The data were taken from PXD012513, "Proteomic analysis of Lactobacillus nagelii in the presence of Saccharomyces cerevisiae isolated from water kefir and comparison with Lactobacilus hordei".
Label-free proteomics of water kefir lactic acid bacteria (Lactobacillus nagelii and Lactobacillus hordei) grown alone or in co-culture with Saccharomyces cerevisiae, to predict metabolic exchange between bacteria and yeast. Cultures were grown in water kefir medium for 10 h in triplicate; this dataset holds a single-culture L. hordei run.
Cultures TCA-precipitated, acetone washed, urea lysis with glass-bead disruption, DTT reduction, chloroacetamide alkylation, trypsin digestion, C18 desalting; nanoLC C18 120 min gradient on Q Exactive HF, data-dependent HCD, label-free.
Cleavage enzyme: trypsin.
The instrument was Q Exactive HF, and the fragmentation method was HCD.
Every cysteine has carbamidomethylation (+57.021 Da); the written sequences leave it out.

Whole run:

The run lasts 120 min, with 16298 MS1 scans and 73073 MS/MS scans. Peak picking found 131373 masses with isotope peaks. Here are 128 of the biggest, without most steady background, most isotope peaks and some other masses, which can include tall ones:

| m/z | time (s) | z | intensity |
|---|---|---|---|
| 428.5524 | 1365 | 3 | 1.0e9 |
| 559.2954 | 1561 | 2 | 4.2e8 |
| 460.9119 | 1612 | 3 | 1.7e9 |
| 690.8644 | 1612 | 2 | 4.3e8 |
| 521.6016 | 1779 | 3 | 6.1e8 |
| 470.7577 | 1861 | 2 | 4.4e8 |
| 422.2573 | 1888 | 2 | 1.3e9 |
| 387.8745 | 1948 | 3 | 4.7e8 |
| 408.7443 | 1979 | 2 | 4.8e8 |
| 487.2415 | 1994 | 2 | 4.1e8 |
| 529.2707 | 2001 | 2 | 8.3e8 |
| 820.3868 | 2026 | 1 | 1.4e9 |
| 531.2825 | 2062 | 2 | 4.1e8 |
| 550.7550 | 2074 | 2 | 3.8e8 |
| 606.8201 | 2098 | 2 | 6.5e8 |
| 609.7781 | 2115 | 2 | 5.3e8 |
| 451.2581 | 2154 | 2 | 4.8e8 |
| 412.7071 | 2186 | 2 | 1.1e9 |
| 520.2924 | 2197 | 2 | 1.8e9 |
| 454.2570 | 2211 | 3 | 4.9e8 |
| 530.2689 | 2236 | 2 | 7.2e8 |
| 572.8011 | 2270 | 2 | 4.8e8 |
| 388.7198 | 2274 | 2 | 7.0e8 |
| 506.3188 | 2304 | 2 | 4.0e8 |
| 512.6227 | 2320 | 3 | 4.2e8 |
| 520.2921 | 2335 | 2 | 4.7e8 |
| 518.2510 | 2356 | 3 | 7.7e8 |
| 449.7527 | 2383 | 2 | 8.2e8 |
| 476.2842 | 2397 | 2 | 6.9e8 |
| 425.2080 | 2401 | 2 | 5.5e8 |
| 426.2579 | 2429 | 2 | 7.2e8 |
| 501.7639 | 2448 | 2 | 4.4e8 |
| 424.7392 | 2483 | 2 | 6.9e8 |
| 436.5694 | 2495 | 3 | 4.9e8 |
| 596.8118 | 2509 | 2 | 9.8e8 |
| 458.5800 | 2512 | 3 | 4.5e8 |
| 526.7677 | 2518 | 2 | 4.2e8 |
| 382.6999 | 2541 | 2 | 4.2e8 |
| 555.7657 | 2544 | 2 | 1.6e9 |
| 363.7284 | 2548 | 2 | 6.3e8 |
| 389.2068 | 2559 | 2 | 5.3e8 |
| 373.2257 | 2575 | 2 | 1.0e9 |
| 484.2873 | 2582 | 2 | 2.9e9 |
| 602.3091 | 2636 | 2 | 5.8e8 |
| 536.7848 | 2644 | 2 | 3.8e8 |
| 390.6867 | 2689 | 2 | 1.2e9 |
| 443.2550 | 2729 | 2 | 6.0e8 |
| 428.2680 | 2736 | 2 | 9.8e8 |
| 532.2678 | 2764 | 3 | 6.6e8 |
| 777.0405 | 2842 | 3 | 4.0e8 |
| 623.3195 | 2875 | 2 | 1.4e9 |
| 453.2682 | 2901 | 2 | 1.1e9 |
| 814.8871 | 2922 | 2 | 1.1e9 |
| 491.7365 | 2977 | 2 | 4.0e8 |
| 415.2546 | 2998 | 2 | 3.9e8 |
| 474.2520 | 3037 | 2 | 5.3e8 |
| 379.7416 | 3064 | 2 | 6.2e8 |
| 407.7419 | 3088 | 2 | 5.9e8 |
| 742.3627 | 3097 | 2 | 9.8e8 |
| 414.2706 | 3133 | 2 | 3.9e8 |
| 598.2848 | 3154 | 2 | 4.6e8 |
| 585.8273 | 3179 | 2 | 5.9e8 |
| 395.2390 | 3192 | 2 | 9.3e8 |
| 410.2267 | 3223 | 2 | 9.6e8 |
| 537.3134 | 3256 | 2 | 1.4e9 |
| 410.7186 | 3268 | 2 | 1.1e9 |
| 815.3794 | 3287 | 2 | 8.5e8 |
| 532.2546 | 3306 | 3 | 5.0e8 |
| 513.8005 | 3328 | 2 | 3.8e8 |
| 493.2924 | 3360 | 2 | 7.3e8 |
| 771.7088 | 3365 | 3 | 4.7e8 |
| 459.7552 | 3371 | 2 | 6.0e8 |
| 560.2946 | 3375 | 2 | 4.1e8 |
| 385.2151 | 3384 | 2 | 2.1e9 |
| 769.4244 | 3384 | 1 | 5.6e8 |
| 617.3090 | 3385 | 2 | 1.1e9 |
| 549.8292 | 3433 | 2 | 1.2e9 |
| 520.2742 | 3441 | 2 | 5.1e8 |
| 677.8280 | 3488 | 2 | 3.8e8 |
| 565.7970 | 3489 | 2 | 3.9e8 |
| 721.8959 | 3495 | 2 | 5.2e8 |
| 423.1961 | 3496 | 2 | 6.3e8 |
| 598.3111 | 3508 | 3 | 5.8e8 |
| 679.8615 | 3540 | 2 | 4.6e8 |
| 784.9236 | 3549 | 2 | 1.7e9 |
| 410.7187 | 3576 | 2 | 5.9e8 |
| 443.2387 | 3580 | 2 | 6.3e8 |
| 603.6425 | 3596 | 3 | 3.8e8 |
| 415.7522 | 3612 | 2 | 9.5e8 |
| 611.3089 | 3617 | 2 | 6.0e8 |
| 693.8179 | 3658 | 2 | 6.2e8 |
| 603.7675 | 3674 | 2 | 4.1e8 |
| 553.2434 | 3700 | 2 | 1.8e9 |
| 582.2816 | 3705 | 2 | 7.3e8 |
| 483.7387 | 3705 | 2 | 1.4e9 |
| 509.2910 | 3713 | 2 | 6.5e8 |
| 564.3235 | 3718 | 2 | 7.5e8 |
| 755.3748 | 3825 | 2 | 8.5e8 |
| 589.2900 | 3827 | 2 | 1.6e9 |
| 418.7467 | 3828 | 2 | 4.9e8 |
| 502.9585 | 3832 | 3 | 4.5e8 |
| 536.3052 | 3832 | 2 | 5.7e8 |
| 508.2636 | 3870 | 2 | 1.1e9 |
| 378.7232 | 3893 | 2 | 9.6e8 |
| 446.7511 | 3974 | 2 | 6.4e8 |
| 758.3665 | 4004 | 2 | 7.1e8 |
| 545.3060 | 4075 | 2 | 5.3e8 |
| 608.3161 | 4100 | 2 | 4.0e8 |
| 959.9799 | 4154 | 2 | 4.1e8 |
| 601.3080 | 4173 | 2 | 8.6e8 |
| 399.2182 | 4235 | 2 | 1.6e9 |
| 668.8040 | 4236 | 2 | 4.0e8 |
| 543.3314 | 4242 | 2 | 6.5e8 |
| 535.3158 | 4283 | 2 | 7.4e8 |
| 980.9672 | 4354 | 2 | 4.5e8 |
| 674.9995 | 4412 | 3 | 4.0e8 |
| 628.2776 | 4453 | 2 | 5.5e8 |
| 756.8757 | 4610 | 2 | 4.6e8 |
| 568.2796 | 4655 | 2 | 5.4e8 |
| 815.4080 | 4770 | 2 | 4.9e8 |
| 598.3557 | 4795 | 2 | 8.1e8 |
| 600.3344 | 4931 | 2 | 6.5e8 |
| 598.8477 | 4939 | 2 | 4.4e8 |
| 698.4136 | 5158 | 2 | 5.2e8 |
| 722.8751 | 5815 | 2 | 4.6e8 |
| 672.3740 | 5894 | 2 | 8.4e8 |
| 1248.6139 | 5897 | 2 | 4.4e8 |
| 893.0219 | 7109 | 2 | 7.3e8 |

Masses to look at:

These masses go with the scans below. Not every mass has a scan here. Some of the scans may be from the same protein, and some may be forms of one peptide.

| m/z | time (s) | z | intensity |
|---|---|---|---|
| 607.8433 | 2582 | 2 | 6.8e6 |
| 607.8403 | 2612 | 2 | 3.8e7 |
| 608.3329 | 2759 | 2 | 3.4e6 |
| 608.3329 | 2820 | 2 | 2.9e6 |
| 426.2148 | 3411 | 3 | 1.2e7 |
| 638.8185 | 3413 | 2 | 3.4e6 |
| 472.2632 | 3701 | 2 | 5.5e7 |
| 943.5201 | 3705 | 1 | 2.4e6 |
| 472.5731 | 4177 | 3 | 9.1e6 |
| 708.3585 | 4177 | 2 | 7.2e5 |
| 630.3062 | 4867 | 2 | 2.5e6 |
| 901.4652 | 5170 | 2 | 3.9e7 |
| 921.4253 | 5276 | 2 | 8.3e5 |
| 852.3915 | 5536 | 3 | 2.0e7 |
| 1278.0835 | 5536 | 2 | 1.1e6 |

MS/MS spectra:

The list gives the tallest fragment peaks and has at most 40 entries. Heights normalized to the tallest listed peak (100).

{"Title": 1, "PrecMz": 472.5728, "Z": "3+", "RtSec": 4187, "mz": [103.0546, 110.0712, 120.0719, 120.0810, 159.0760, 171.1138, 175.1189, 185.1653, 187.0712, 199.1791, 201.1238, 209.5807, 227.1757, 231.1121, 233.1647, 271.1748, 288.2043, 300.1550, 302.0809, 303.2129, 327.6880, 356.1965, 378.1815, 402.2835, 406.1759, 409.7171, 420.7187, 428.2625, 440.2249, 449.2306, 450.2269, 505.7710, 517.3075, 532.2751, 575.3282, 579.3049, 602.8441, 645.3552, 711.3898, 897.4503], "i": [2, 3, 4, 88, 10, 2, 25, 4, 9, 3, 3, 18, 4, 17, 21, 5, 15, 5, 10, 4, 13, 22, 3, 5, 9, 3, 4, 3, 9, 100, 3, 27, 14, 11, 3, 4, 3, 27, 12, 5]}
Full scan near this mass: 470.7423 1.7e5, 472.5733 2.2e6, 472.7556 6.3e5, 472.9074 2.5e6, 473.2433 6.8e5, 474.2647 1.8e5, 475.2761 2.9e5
Leading candidate: [-17.0265]-QFFIGEGHDVKR
Assignment confidence: 99%
Lower-ranked matches: none found
Fragment annotation:
Imm-H 110.0712
Imm-F 120.0810
internal-GE-CO 159.0760
internal-IG 171.1138
y1 175.1189
internal-GE 187.0712
a2 231.1121
internal-IGE 300.1550
y2 303.2129
y5++ 327.6880
y6++ 356.1965
a3 378.1815
y3 402.2835
b3 406.1759
y7++ 420.7187
y8-H2O++ 440.2249
y8++ 449.2306
y9++ 505.7710
y4 517.3075
y10++ 579.3049
y6 711.3898
y8 897.4503

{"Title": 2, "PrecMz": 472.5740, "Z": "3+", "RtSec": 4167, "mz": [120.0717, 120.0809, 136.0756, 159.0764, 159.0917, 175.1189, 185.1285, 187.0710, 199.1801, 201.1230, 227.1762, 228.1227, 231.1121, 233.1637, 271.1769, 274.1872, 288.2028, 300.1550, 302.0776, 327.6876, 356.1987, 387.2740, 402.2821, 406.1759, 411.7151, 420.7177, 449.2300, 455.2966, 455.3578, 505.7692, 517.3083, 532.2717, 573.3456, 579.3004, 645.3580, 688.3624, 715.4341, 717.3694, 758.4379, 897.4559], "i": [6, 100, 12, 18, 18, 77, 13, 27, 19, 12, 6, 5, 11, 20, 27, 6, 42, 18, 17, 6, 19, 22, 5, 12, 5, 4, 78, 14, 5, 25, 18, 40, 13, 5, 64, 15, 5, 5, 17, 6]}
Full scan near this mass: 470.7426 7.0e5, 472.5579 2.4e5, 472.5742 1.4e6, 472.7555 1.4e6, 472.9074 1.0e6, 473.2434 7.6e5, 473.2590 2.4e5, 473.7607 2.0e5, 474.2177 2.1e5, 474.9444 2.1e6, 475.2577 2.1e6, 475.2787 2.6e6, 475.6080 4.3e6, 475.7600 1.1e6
Same precursor as scan 1 and at about the same time. Shared peaks include that scan's y4, y5++, y6++, y7++, y8, y8++, y9++ and y10++.
Leading candidate: [-17.0265]-QFFIGEGHDVKR
Assignment confidence: 99%
Lower-ranked matches: none found
Fragment annotation:
Imm-F 120.0809
internal-GE-CO 159.0764
y1 175.1189
internal-GE 187.0710
a2 231.1121
internal-IGE 300.1550
y5++ 327.6876
y6++ 356.1987
y3 402.2821
b3 406.1759
y7-H2O++ 411.7151
y7++ 420.7177
y8++ 449.2300
y9++ 505.7692
y4 517.3083
y10++ 579.3004
y8 897.4559

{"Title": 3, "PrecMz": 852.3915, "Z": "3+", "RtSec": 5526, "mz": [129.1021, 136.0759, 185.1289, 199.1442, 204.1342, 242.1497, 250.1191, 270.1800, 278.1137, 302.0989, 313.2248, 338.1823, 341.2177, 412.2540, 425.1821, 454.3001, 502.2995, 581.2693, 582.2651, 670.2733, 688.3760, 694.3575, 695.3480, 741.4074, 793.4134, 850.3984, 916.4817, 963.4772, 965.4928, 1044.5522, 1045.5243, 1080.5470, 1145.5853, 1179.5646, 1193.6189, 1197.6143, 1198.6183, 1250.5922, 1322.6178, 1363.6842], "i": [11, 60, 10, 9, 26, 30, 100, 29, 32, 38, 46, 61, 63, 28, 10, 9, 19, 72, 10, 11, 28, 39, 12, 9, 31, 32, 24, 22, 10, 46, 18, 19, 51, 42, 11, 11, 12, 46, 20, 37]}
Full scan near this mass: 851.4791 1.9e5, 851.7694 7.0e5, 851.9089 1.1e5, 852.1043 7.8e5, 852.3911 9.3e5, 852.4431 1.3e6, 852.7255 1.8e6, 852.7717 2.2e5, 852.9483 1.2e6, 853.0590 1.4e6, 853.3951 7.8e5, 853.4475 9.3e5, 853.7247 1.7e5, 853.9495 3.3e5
Leading candidate: NYFEEHQYNNATGADLWNALGK
Assignment confidence: 90%
Lower-ranked matches: none found
Fragment annotation:
y1-H2O 129.1021
Imm-Y 136.0759
y2 204.1342
internal-ALG 242.1497
a2 250.1191
b2 278.1137
b3 425.1821
y5 502.2995
b10++ 670.2733
y6 688.3760
y8 916.4817
y10 1044.5522
y11 1145.5853
y12-H2O 1198.6183

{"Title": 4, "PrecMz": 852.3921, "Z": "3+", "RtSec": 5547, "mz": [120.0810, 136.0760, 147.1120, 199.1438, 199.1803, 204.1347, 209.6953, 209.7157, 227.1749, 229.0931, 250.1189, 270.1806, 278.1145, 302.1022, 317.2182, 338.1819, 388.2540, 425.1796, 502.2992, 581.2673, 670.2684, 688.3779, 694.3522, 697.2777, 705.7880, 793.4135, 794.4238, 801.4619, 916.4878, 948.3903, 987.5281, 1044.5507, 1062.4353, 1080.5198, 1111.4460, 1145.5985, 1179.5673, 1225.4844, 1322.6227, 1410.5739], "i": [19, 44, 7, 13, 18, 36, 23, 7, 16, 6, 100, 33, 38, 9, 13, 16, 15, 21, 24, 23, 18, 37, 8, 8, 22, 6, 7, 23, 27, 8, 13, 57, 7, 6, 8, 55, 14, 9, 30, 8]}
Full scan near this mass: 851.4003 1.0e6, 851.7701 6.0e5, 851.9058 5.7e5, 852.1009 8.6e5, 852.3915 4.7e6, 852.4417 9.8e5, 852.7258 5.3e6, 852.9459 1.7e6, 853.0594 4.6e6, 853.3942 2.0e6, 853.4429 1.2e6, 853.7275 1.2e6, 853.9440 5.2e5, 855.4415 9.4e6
Same precursor as scan 3 and at about the same time. Recurring here: scan 3's b3, b10++, y2, y5, y6, y8, y10 and y11.
Leading candidate: NYFEEHQYNNATGADLWNALGK
Assignment confidence: 99%
Lower-ranked matches: none found
Fragment annotation:
Imm-F 120.0810
Imm-Y 136.0760
y1 147.1120
y2 204.1347
internal-NN 229.0931
a2 250.1189
b2 278.1145
y3 317.2182
y4 388.2540
b3 425.1796
y5 502.2992
b10++ 670.2684
y6 688.3779
b11-NH3++ 697.2777
b11++ 705.7880
y7 801.4619
y8 916.4878
b7 948.3903
y9 987.5281
y10 1044.5507
b8 1111.4460
y11 1145.5985
b9 1225.4844
b11 1410.5739

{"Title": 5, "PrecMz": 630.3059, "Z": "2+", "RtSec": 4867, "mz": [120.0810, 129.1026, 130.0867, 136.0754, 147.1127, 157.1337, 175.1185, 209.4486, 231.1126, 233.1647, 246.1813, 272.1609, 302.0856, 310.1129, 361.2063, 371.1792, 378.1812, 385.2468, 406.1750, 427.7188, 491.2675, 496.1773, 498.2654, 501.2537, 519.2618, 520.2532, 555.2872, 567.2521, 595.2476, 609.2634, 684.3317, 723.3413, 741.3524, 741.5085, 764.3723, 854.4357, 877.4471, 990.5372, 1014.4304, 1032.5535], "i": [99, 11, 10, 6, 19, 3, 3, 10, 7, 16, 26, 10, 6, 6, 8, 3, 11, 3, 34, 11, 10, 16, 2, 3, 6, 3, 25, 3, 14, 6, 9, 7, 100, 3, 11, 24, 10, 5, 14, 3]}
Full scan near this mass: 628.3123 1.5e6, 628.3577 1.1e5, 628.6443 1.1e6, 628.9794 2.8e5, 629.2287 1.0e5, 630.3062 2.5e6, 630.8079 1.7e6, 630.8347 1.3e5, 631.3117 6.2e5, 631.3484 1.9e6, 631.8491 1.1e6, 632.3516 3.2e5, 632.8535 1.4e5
Relative to scan 1, this peptide measures about 156.10 Da lighter. Shared peaks include that scan's b3. Shifted by that mass: that scan's y2 to 147.1127 (y1 here), y3 to 246.1813 (y2 here), y4 to 361.2063 (y3 here), y6 to 555.2872 (y5 here), y8 to 741.3524 (y7 here).
Leading candidate: [-17.0265]-QFFIGEGHDVK
Assignment confidence: 99%
Lower-ranked matches: none found
Fragment annotation:
Imm-F 120.0810
y1-H2O 129.1026
y1-NH3 130.0867
y1 147.1127
a2 231.1126
y2 246.1813
internal-GHD 310.1129
y3 361.2063
y7++ 371.1792
a3 378.1812
b3 406.1750
y8++ 427.7188
a4 491.2675
y4 498.2654
y9++ 501.2537
b4 519.2618
y5 555.2872
y6 684.3317
y7-H2O 723.3413
y7 741.3524
y8 854.4357
b9 1014.4304

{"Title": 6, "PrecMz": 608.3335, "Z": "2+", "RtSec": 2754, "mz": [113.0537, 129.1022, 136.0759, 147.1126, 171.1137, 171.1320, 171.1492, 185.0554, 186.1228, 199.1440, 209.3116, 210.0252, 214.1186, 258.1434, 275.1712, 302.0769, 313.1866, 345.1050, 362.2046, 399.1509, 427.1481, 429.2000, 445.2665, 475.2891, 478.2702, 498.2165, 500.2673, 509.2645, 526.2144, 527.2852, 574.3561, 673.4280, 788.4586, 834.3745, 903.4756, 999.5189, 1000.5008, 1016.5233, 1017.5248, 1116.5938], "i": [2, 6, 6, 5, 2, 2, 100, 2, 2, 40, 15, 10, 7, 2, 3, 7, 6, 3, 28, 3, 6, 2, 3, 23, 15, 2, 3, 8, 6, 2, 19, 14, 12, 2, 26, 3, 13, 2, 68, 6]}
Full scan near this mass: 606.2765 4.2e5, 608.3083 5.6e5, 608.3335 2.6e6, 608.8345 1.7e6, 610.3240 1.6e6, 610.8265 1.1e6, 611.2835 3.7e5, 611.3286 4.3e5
Leading candidate: VVNN[+0.9840]DVVLSQK
Assignment confidence: 98%
Lower-ranked matches: none found
Fragment annotation:
y1-H2O 129.1022
y1 147.1126
a2 171.1492
internal-VN-CO 186.1228
b2 199.1440
internal-VN 214.1186
y2-NH3 258.1434
y2 275.1712
b3 313.1866
internal-NN[+0.9840]D 345.1050
y3 362.2046
internal-N[+0.9840]DVV 429.2000
y4 475.2891
y9-H2O++ 500.2673
y9++ 509.2645
b5-NH3 526.2144
y5 574.3561
y6 673.4280
y7 788.4586
y8 903.4756
y9-H2O 999.5189
y9-NH3 1000.5008
y9 1017.5248
y10 1116.5938

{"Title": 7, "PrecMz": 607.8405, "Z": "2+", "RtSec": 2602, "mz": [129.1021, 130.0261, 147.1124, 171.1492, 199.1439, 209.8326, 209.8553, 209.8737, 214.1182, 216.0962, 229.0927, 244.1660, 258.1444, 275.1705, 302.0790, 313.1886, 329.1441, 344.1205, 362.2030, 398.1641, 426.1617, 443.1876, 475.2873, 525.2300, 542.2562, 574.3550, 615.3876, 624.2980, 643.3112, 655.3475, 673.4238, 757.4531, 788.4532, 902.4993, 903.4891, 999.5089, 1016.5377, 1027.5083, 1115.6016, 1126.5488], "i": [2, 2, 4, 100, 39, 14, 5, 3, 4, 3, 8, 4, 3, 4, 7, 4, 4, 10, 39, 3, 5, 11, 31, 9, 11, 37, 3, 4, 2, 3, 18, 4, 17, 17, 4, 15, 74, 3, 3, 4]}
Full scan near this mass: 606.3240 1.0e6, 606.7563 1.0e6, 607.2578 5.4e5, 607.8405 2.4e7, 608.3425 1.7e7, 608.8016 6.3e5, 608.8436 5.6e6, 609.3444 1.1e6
Compared with scan 6, this peptide measures about 0.99 Da lighter. Recurring here: scan 6's b3, y1, y2, y3, y4, y5, y6 and y7. Shifted by that mass: scan 6's y8 to 902.4993, y9 to 1016.5377, y10 to 1115.6016.
Leading candidate: VVNNDVVLSQK
Assignment confidence: 99%
Lower-ranked matches: none found
Fragment annotation:
y1-H2O 129.1021
y1 147.1124
a2 171.1492
b2 199.1439
internal-VN 214.1182
internal-SQ 216.0962
internal-NN 229.0927
y2-NH3 258.1444
y2 275.1705
b3 313.1886
internal-NDV 329.1441
internal-NND 344.1205
y3 362.2030
internal-VNND 443.1876
y4 475.2873
b5-NH3 525.2300
b5 542.2562
y5 574.3550
b6-NH3 624.2980
y6 673.4238
y7 788.4532
y8 902.4993
y9-NH3 999.5089
y9 1016.5377
y10 1115.6016

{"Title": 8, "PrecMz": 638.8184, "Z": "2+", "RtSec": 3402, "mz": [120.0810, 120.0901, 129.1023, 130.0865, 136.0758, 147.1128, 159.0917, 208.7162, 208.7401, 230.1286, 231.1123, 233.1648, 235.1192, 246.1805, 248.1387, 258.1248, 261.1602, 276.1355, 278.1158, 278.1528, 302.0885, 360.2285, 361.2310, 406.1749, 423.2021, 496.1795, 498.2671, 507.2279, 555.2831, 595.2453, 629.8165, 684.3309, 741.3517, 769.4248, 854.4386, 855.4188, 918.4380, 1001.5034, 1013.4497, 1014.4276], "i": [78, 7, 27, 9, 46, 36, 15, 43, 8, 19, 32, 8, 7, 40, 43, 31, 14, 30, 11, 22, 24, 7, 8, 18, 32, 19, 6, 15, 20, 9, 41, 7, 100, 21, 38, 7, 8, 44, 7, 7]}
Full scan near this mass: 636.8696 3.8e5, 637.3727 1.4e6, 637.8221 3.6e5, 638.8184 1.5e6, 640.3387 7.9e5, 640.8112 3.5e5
Compared with scan 5, the neutral mass is about 17.03 Da heavier. Recurring here: that scan's y1, y2, y4, y5, y6, y7 and y8. Moved by the same mass: that scan's b3 to 423.2021.
Leading candidate: QFFIGEGHDVK
Assignment confidence: 99%
Lower-ranked matches: none found
Fragment annotation:
Imm-F 120.0810
y1-H2O 129.1023
y1-NH3 130.0865
y1 147.1128
internal-FI-CO 233.1648
y2 246.1805
a2 248.1387
b2-H2O 258.1248
internal-FI 261.1602
b2 276.1355
b3-NH3 406.1749
b3 423.2021
y4 498.2671
b9-H2O++ 507.2279
y5 555.2831
parent-H2O++ 629.8165
y6 684.3309
y7 741.3517
y8 854.4386
y9 1001.5034
b9-H2O 1013.4497
b9-NH3 1014.4276

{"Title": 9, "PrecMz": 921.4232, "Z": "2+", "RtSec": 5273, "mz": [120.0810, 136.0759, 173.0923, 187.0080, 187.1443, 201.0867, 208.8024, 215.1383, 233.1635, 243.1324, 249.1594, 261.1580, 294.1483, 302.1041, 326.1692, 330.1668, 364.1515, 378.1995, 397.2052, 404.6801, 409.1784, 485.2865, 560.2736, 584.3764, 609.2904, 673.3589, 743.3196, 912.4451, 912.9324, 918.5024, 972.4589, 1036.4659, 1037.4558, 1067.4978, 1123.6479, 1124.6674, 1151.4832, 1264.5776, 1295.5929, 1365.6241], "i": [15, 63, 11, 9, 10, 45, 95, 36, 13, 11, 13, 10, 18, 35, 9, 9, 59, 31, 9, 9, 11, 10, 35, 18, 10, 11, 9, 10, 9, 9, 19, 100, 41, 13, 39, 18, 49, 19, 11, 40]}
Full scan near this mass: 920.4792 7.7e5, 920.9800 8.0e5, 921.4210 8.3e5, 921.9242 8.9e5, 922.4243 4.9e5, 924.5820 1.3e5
Leading candidate: EAYLTLDPDNTSLDM[+15.9949]K
Assignment confidence: 99%
Lower-ranked matches: none found
Fragment annotation:
Imm-Y 136.0759
a2 173.0923
internal-LT-CO 187.1443
b2 201.0867
internal-LT 215.1383
y2 294.1483
internal-LDP 326.1692
internal-TLD 330.1668
b3 364.1515
y3 409.1784
b5-H2O 560.2736
y5 609.2904
b6-H2O 673.3589
y9 1036.4659
y10 1151.4832
y11 1264.5776
y12 1365.6241

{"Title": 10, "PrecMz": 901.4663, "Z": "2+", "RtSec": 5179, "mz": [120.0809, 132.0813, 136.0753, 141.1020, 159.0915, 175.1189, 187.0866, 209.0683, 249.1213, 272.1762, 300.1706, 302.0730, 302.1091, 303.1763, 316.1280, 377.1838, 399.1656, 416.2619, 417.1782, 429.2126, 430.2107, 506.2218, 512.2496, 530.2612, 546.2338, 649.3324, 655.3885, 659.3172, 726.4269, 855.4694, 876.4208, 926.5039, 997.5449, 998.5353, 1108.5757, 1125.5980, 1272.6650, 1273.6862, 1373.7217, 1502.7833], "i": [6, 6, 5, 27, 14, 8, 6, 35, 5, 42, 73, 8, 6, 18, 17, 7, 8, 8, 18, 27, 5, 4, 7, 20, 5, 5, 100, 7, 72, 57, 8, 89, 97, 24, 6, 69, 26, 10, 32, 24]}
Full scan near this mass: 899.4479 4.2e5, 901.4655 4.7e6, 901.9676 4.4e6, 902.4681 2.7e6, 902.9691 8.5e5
Leading candidate: IWETFQAAEAPAALQR
Assignment confidence: 99%
Lower-ranked matches: none found
Fragment annotation:
Imm-F 120.0809
Imm-W 159.0915
y1 175.1189
internal-TF 249.1213
a2 272.1762
b2 300.1706
y2 303.1763
internal-WE 316.1280
internal-TFQ 377.1838
internal-WET-H2O 399.1656
y3 416.2619
internal-WET 417.1782
b3 429.2126
internal-ETFQ 506.2218
b4-H2O 512.2496
b4 530.2612
y6 655.3885
b5-H2O 659.3172
y7 726.4269
y8 855.4694
b7 876.4208
y9 926.5039
y10 997.5449
y11-NH3 1108.5757
y11 1125.5980
y12 1272.6650
y13 1373.7217

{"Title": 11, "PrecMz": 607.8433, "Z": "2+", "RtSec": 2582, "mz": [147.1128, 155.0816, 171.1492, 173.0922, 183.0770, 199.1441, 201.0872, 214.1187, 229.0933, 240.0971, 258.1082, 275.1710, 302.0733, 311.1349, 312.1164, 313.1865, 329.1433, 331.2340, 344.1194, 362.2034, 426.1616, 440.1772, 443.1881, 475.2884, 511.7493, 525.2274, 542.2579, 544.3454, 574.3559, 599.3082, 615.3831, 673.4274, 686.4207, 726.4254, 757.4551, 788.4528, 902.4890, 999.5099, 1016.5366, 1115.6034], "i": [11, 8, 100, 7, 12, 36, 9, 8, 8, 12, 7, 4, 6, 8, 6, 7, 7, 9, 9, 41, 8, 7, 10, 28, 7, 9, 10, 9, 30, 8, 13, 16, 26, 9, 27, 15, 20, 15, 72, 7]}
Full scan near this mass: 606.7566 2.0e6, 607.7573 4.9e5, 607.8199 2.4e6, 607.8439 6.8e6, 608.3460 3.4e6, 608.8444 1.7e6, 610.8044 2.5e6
The same precursor as scan 7 and at about the same time. Recurring here: that scan's y3, y4, y5, y6, y7, y8, y9 and y10.
Leading candidate: VVNNDVVLSQK
Assignment confidence: 90%
Lower-ranked matches: none found
Fragment annotation:
y1 147.1128
a2 171.1492
b2 199.1441
internal-VN 214.1187
internal-NN 229.0933
y2 275.1710
b3 313.1865
internal-NDV 329.1433
internal-NND 344.1194
y3 362.2034
internal-VNND 443.1881
y4 475.2884
b5-NH3 525.2274
b5 542.2579
y5 574.3559
y6 673.4274
y7 788.4528
y8 902.4890
y9-NH3 999.5099
y9 1016.5366
y10 1115.6034

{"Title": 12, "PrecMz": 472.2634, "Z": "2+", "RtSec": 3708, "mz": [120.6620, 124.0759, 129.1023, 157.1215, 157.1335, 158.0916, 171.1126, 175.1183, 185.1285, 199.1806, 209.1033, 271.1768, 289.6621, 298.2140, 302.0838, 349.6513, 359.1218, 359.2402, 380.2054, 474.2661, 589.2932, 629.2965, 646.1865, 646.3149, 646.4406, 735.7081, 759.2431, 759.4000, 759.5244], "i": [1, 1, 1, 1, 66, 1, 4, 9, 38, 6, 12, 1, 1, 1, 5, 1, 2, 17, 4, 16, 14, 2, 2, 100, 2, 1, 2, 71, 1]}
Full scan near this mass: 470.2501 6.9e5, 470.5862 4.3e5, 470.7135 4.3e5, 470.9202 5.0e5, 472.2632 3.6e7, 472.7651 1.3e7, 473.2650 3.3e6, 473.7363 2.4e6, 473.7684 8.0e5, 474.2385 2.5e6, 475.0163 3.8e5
Leading candidate: ALIGDDALR
Assignment confidence: 99%
Lower-ranked matches: none found
Fragment annotation:
a2 157.1335
y1-NH3 158.0916
internal-IG 171.1126
y1 175.1183
b2 185.1285
y2-NH3 271.1768
b3 298.2140
internal-GDDA 359.1218
y3 359.2402
y7++ 380.2054
y4 474.2661
y5 589.2932
y6 646.3149
y7 759.4000

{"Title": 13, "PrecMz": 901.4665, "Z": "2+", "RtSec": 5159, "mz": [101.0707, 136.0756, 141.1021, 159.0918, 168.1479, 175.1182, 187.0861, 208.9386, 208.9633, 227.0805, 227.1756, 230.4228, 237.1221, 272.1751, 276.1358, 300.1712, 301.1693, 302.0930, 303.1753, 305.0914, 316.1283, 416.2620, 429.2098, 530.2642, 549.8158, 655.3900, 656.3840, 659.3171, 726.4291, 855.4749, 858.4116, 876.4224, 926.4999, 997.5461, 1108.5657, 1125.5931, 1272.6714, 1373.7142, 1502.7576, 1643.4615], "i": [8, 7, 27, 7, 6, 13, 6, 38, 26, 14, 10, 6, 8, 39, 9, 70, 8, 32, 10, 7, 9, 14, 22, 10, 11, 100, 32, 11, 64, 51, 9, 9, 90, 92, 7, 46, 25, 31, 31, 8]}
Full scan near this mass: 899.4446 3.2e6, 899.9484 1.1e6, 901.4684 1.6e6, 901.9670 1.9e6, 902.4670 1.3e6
The same precursor as scan 10 and at about the same time. Shared peaks include that scan's y6, y7, y8, y9, y10, y11, y12 and y13.
Leading candidate: IWETFQAAEAPAALQR
Assignment confidence: 99%
Lower-ranked matches: none found
Fragment annotation:
Imm-Q 101.0707
Imm-W 159.0918
y1 175.1182
a2 272.1751
internal-FQ 276.1358
b2 300.1712
y2 303.1753
internal-WE 316.1283
y3 416.2620
b3 429.2098
b4 530.2642
y6 655.3900
b5-H2O 659.3171
y7 726.4291
y8 855.4749
b7-H2O 858.4116
b7 876.4224
y9 926.4999
y10 997.5461
y11-NH3 1108.5657
y11 1125.5931
y12 1272.6714
y13 1373.7142
y14 1502.7576

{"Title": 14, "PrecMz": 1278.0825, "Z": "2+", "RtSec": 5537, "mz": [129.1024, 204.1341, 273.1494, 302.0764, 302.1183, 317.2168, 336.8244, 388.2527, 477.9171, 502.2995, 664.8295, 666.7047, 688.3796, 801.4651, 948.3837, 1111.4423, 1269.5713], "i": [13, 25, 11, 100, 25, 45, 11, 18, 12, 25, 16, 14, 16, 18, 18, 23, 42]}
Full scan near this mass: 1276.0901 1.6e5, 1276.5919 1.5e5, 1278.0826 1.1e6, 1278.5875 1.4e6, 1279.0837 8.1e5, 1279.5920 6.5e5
Same neutral mass as scan 3, at another charge and at about the same time. Shared peaks include scan 3's y2, y5 and y6.
Leading candidate: NYFEEHQYNNATGADLWNALGK
Assignment confidence: 90%
Lower-ranked matches: none found
Fragment annotation:
y1-H2O 129.1024
y2 204.1341
y3 317.2168
y4 388.2527
y5 502.2995
y6 688.3796
y7 801.4651
b7 948.3837
b8 1111.4423
parent-NH3++ 1269.5713

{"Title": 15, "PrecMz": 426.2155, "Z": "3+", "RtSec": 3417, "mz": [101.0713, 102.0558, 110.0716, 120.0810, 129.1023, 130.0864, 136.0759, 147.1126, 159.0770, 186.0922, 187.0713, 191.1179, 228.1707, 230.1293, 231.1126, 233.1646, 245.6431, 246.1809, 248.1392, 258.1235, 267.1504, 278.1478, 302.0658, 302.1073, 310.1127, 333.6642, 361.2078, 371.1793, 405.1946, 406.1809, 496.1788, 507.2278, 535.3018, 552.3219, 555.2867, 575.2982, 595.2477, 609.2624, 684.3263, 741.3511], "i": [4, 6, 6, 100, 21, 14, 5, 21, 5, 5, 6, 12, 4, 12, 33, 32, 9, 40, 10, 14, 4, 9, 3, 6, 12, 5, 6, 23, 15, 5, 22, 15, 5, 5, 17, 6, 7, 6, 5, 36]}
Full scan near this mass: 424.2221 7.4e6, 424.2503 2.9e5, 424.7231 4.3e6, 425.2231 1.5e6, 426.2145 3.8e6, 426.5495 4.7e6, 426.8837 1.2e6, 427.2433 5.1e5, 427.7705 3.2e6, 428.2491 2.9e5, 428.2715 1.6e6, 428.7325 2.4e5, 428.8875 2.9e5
The same neutral mass as scan 8, in a different charge state and at about the same time. The peaks in common include that scan's y1, y2, y5, y6 and y7.
Leading candidate: QFFIGEGHDVK
Assignment confidence: 99%
Lower-ranked matches: none found
Fragment annotation:
a1 101.0713
Imm-E 102.0558
Imm-H 110.0716
Imm-F 120.0810
y1-H2O 129.1023
y1-NH3 130.0864
y1 147.1126
internal-GE-CO 159.0770
internal-GE 187.0713
y2-H2O 228.1707
y2 246.1809
a2 248.1392
b2-H2O 258.1235
y5++ 278.1478
internal-GHD 310.1127
y6-H2O++ 333.6642
y3 361.2078
y7++ 371.1793
b3-H2O 405.1946
b9-H2O++ 507.2278
y5 555.2867
b5-H2O 575.2982
y6 684.3263
y7 741.3511

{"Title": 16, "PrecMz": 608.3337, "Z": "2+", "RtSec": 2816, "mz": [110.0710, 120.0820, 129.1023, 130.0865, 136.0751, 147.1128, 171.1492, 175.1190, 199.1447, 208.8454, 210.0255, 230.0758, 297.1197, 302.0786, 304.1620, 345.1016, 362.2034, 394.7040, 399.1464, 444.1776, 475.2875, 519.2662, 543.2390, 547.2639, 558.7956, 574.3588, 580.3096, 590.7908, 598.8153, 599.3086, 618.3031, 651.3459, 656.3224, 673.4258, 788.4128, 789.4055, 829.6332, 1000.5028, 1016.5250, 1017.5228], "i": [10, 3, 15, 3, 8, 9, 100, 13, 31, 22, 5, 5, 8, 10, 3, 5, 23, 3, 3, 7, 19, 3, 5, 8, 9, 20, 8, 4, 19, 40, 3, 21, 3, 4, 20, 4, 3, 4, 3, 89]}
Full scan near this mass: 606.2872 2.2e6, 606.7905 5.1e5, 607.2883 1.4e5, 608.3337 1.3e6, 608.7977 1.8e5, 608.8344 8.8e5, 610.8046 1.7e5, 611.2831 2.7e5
The same precursor as scan 6. A modification may sit on another residue here, which would move the fragments between the two sites. Shared peaks include that scan's b2, y1, y3, y4, y5, y6 and y9.
Leading candidate: VVN[+0.9840]NDVVLSQK
Assignment confidence: 60%
Lower-ranked matches: VVNN[+0.9840]DVVLSQK 40%
The doubt is over which residue is modified.
Fragment annotation, assuming the first:
y1-H2O 129.1023
y1-NH3 130.0865
y1 147.1128
a2 171.1492
b2 199.1447
internal-N[+0.9840]N 230.0758
internal-N[+0.9840]ND 345.1016
y3 362.2034
y4 475.2875
b5 543.2390
y10++ 558.7956
y5 574.3588
y6 673.4258
y9-NH3 1000.5028
y9 1017.5228

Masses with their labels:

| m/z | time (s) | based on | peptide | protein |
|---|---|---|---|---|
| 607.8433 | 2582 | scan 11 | VVNNDVVLSQK | Aminopeptidase (A0A3S6QR89) |
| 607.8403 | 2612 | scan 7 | VVNNDVVLSQK | Aminopeptidase (A0A3S6QR89) |
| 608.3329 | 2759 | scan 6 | VVNN[+0.9840]DVVLSQK | Aminopeptidase (A0A3S6QR89) |
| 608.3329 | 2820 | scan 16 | VVN[+0.9840]NDVVLSQK (site uncertain) | Aminopeptidase (A0A3S6QR89) |
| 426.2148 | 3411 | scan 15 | QFFIGEGHDVK | Aminopeptidase (A0A3S6QR89) |
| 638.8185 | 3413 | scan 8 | QFFIGEGHDVK | Aminopeptidase (A0A3S6QR89) |
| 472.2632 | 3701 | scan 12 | ALIGDDALR | Aminopeptidase (A0A3S6QR89) |
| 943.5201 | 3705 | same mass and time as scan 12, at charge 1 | ALIGDDALR | Aminopeptidase (A0A3S6QR89) |
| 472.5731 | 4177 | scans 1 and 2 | [-17.0265]-QFFIGEGHDVKR | Aminopeptidase (A0A3S6QR89) |
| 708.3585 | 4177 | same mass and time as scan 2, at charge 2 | [-17.0265]-QFFIGEGHDVKR | Aminopeptidase (A0A3S6QR89) |
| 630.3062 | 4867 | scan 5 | [-17.0265]-QFFIGEGHDVK | Aminopeptidase (A0A3S6QR89) |
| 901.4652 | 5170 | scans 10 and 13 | IWETFQAAEAPAALQR | Aminopeptidase (A0A3S6QR89) |
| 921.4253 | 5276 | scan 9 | EAYLTLDPDNTSLDM[+15.9949]K | Aminopeptidase (A0A3S6QR89) |
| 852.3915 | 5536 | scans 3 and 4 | NYFEEHQYNNATGADLWNALGK | Aminopeptidase (A0A3S6QR89) |
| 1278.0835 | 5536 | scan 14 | NYFEEHQYNNATGADLWNALGK | Aminopeptidase (A0A3S6QR89) |

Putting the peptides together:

- Scans 1, 2, 3, 4, 5, 6, 7, 8, 9, 10, 11, 12, 13, 14, 15 and 16: 7 peptides of Aminopeptidase (BSQ49_00620, A0A3S6QR89, Liquorilactobacillus hordei). These scans cover residues 265-280, 332-347, 388-396, 401-422 and 448-470 of its 843 residues.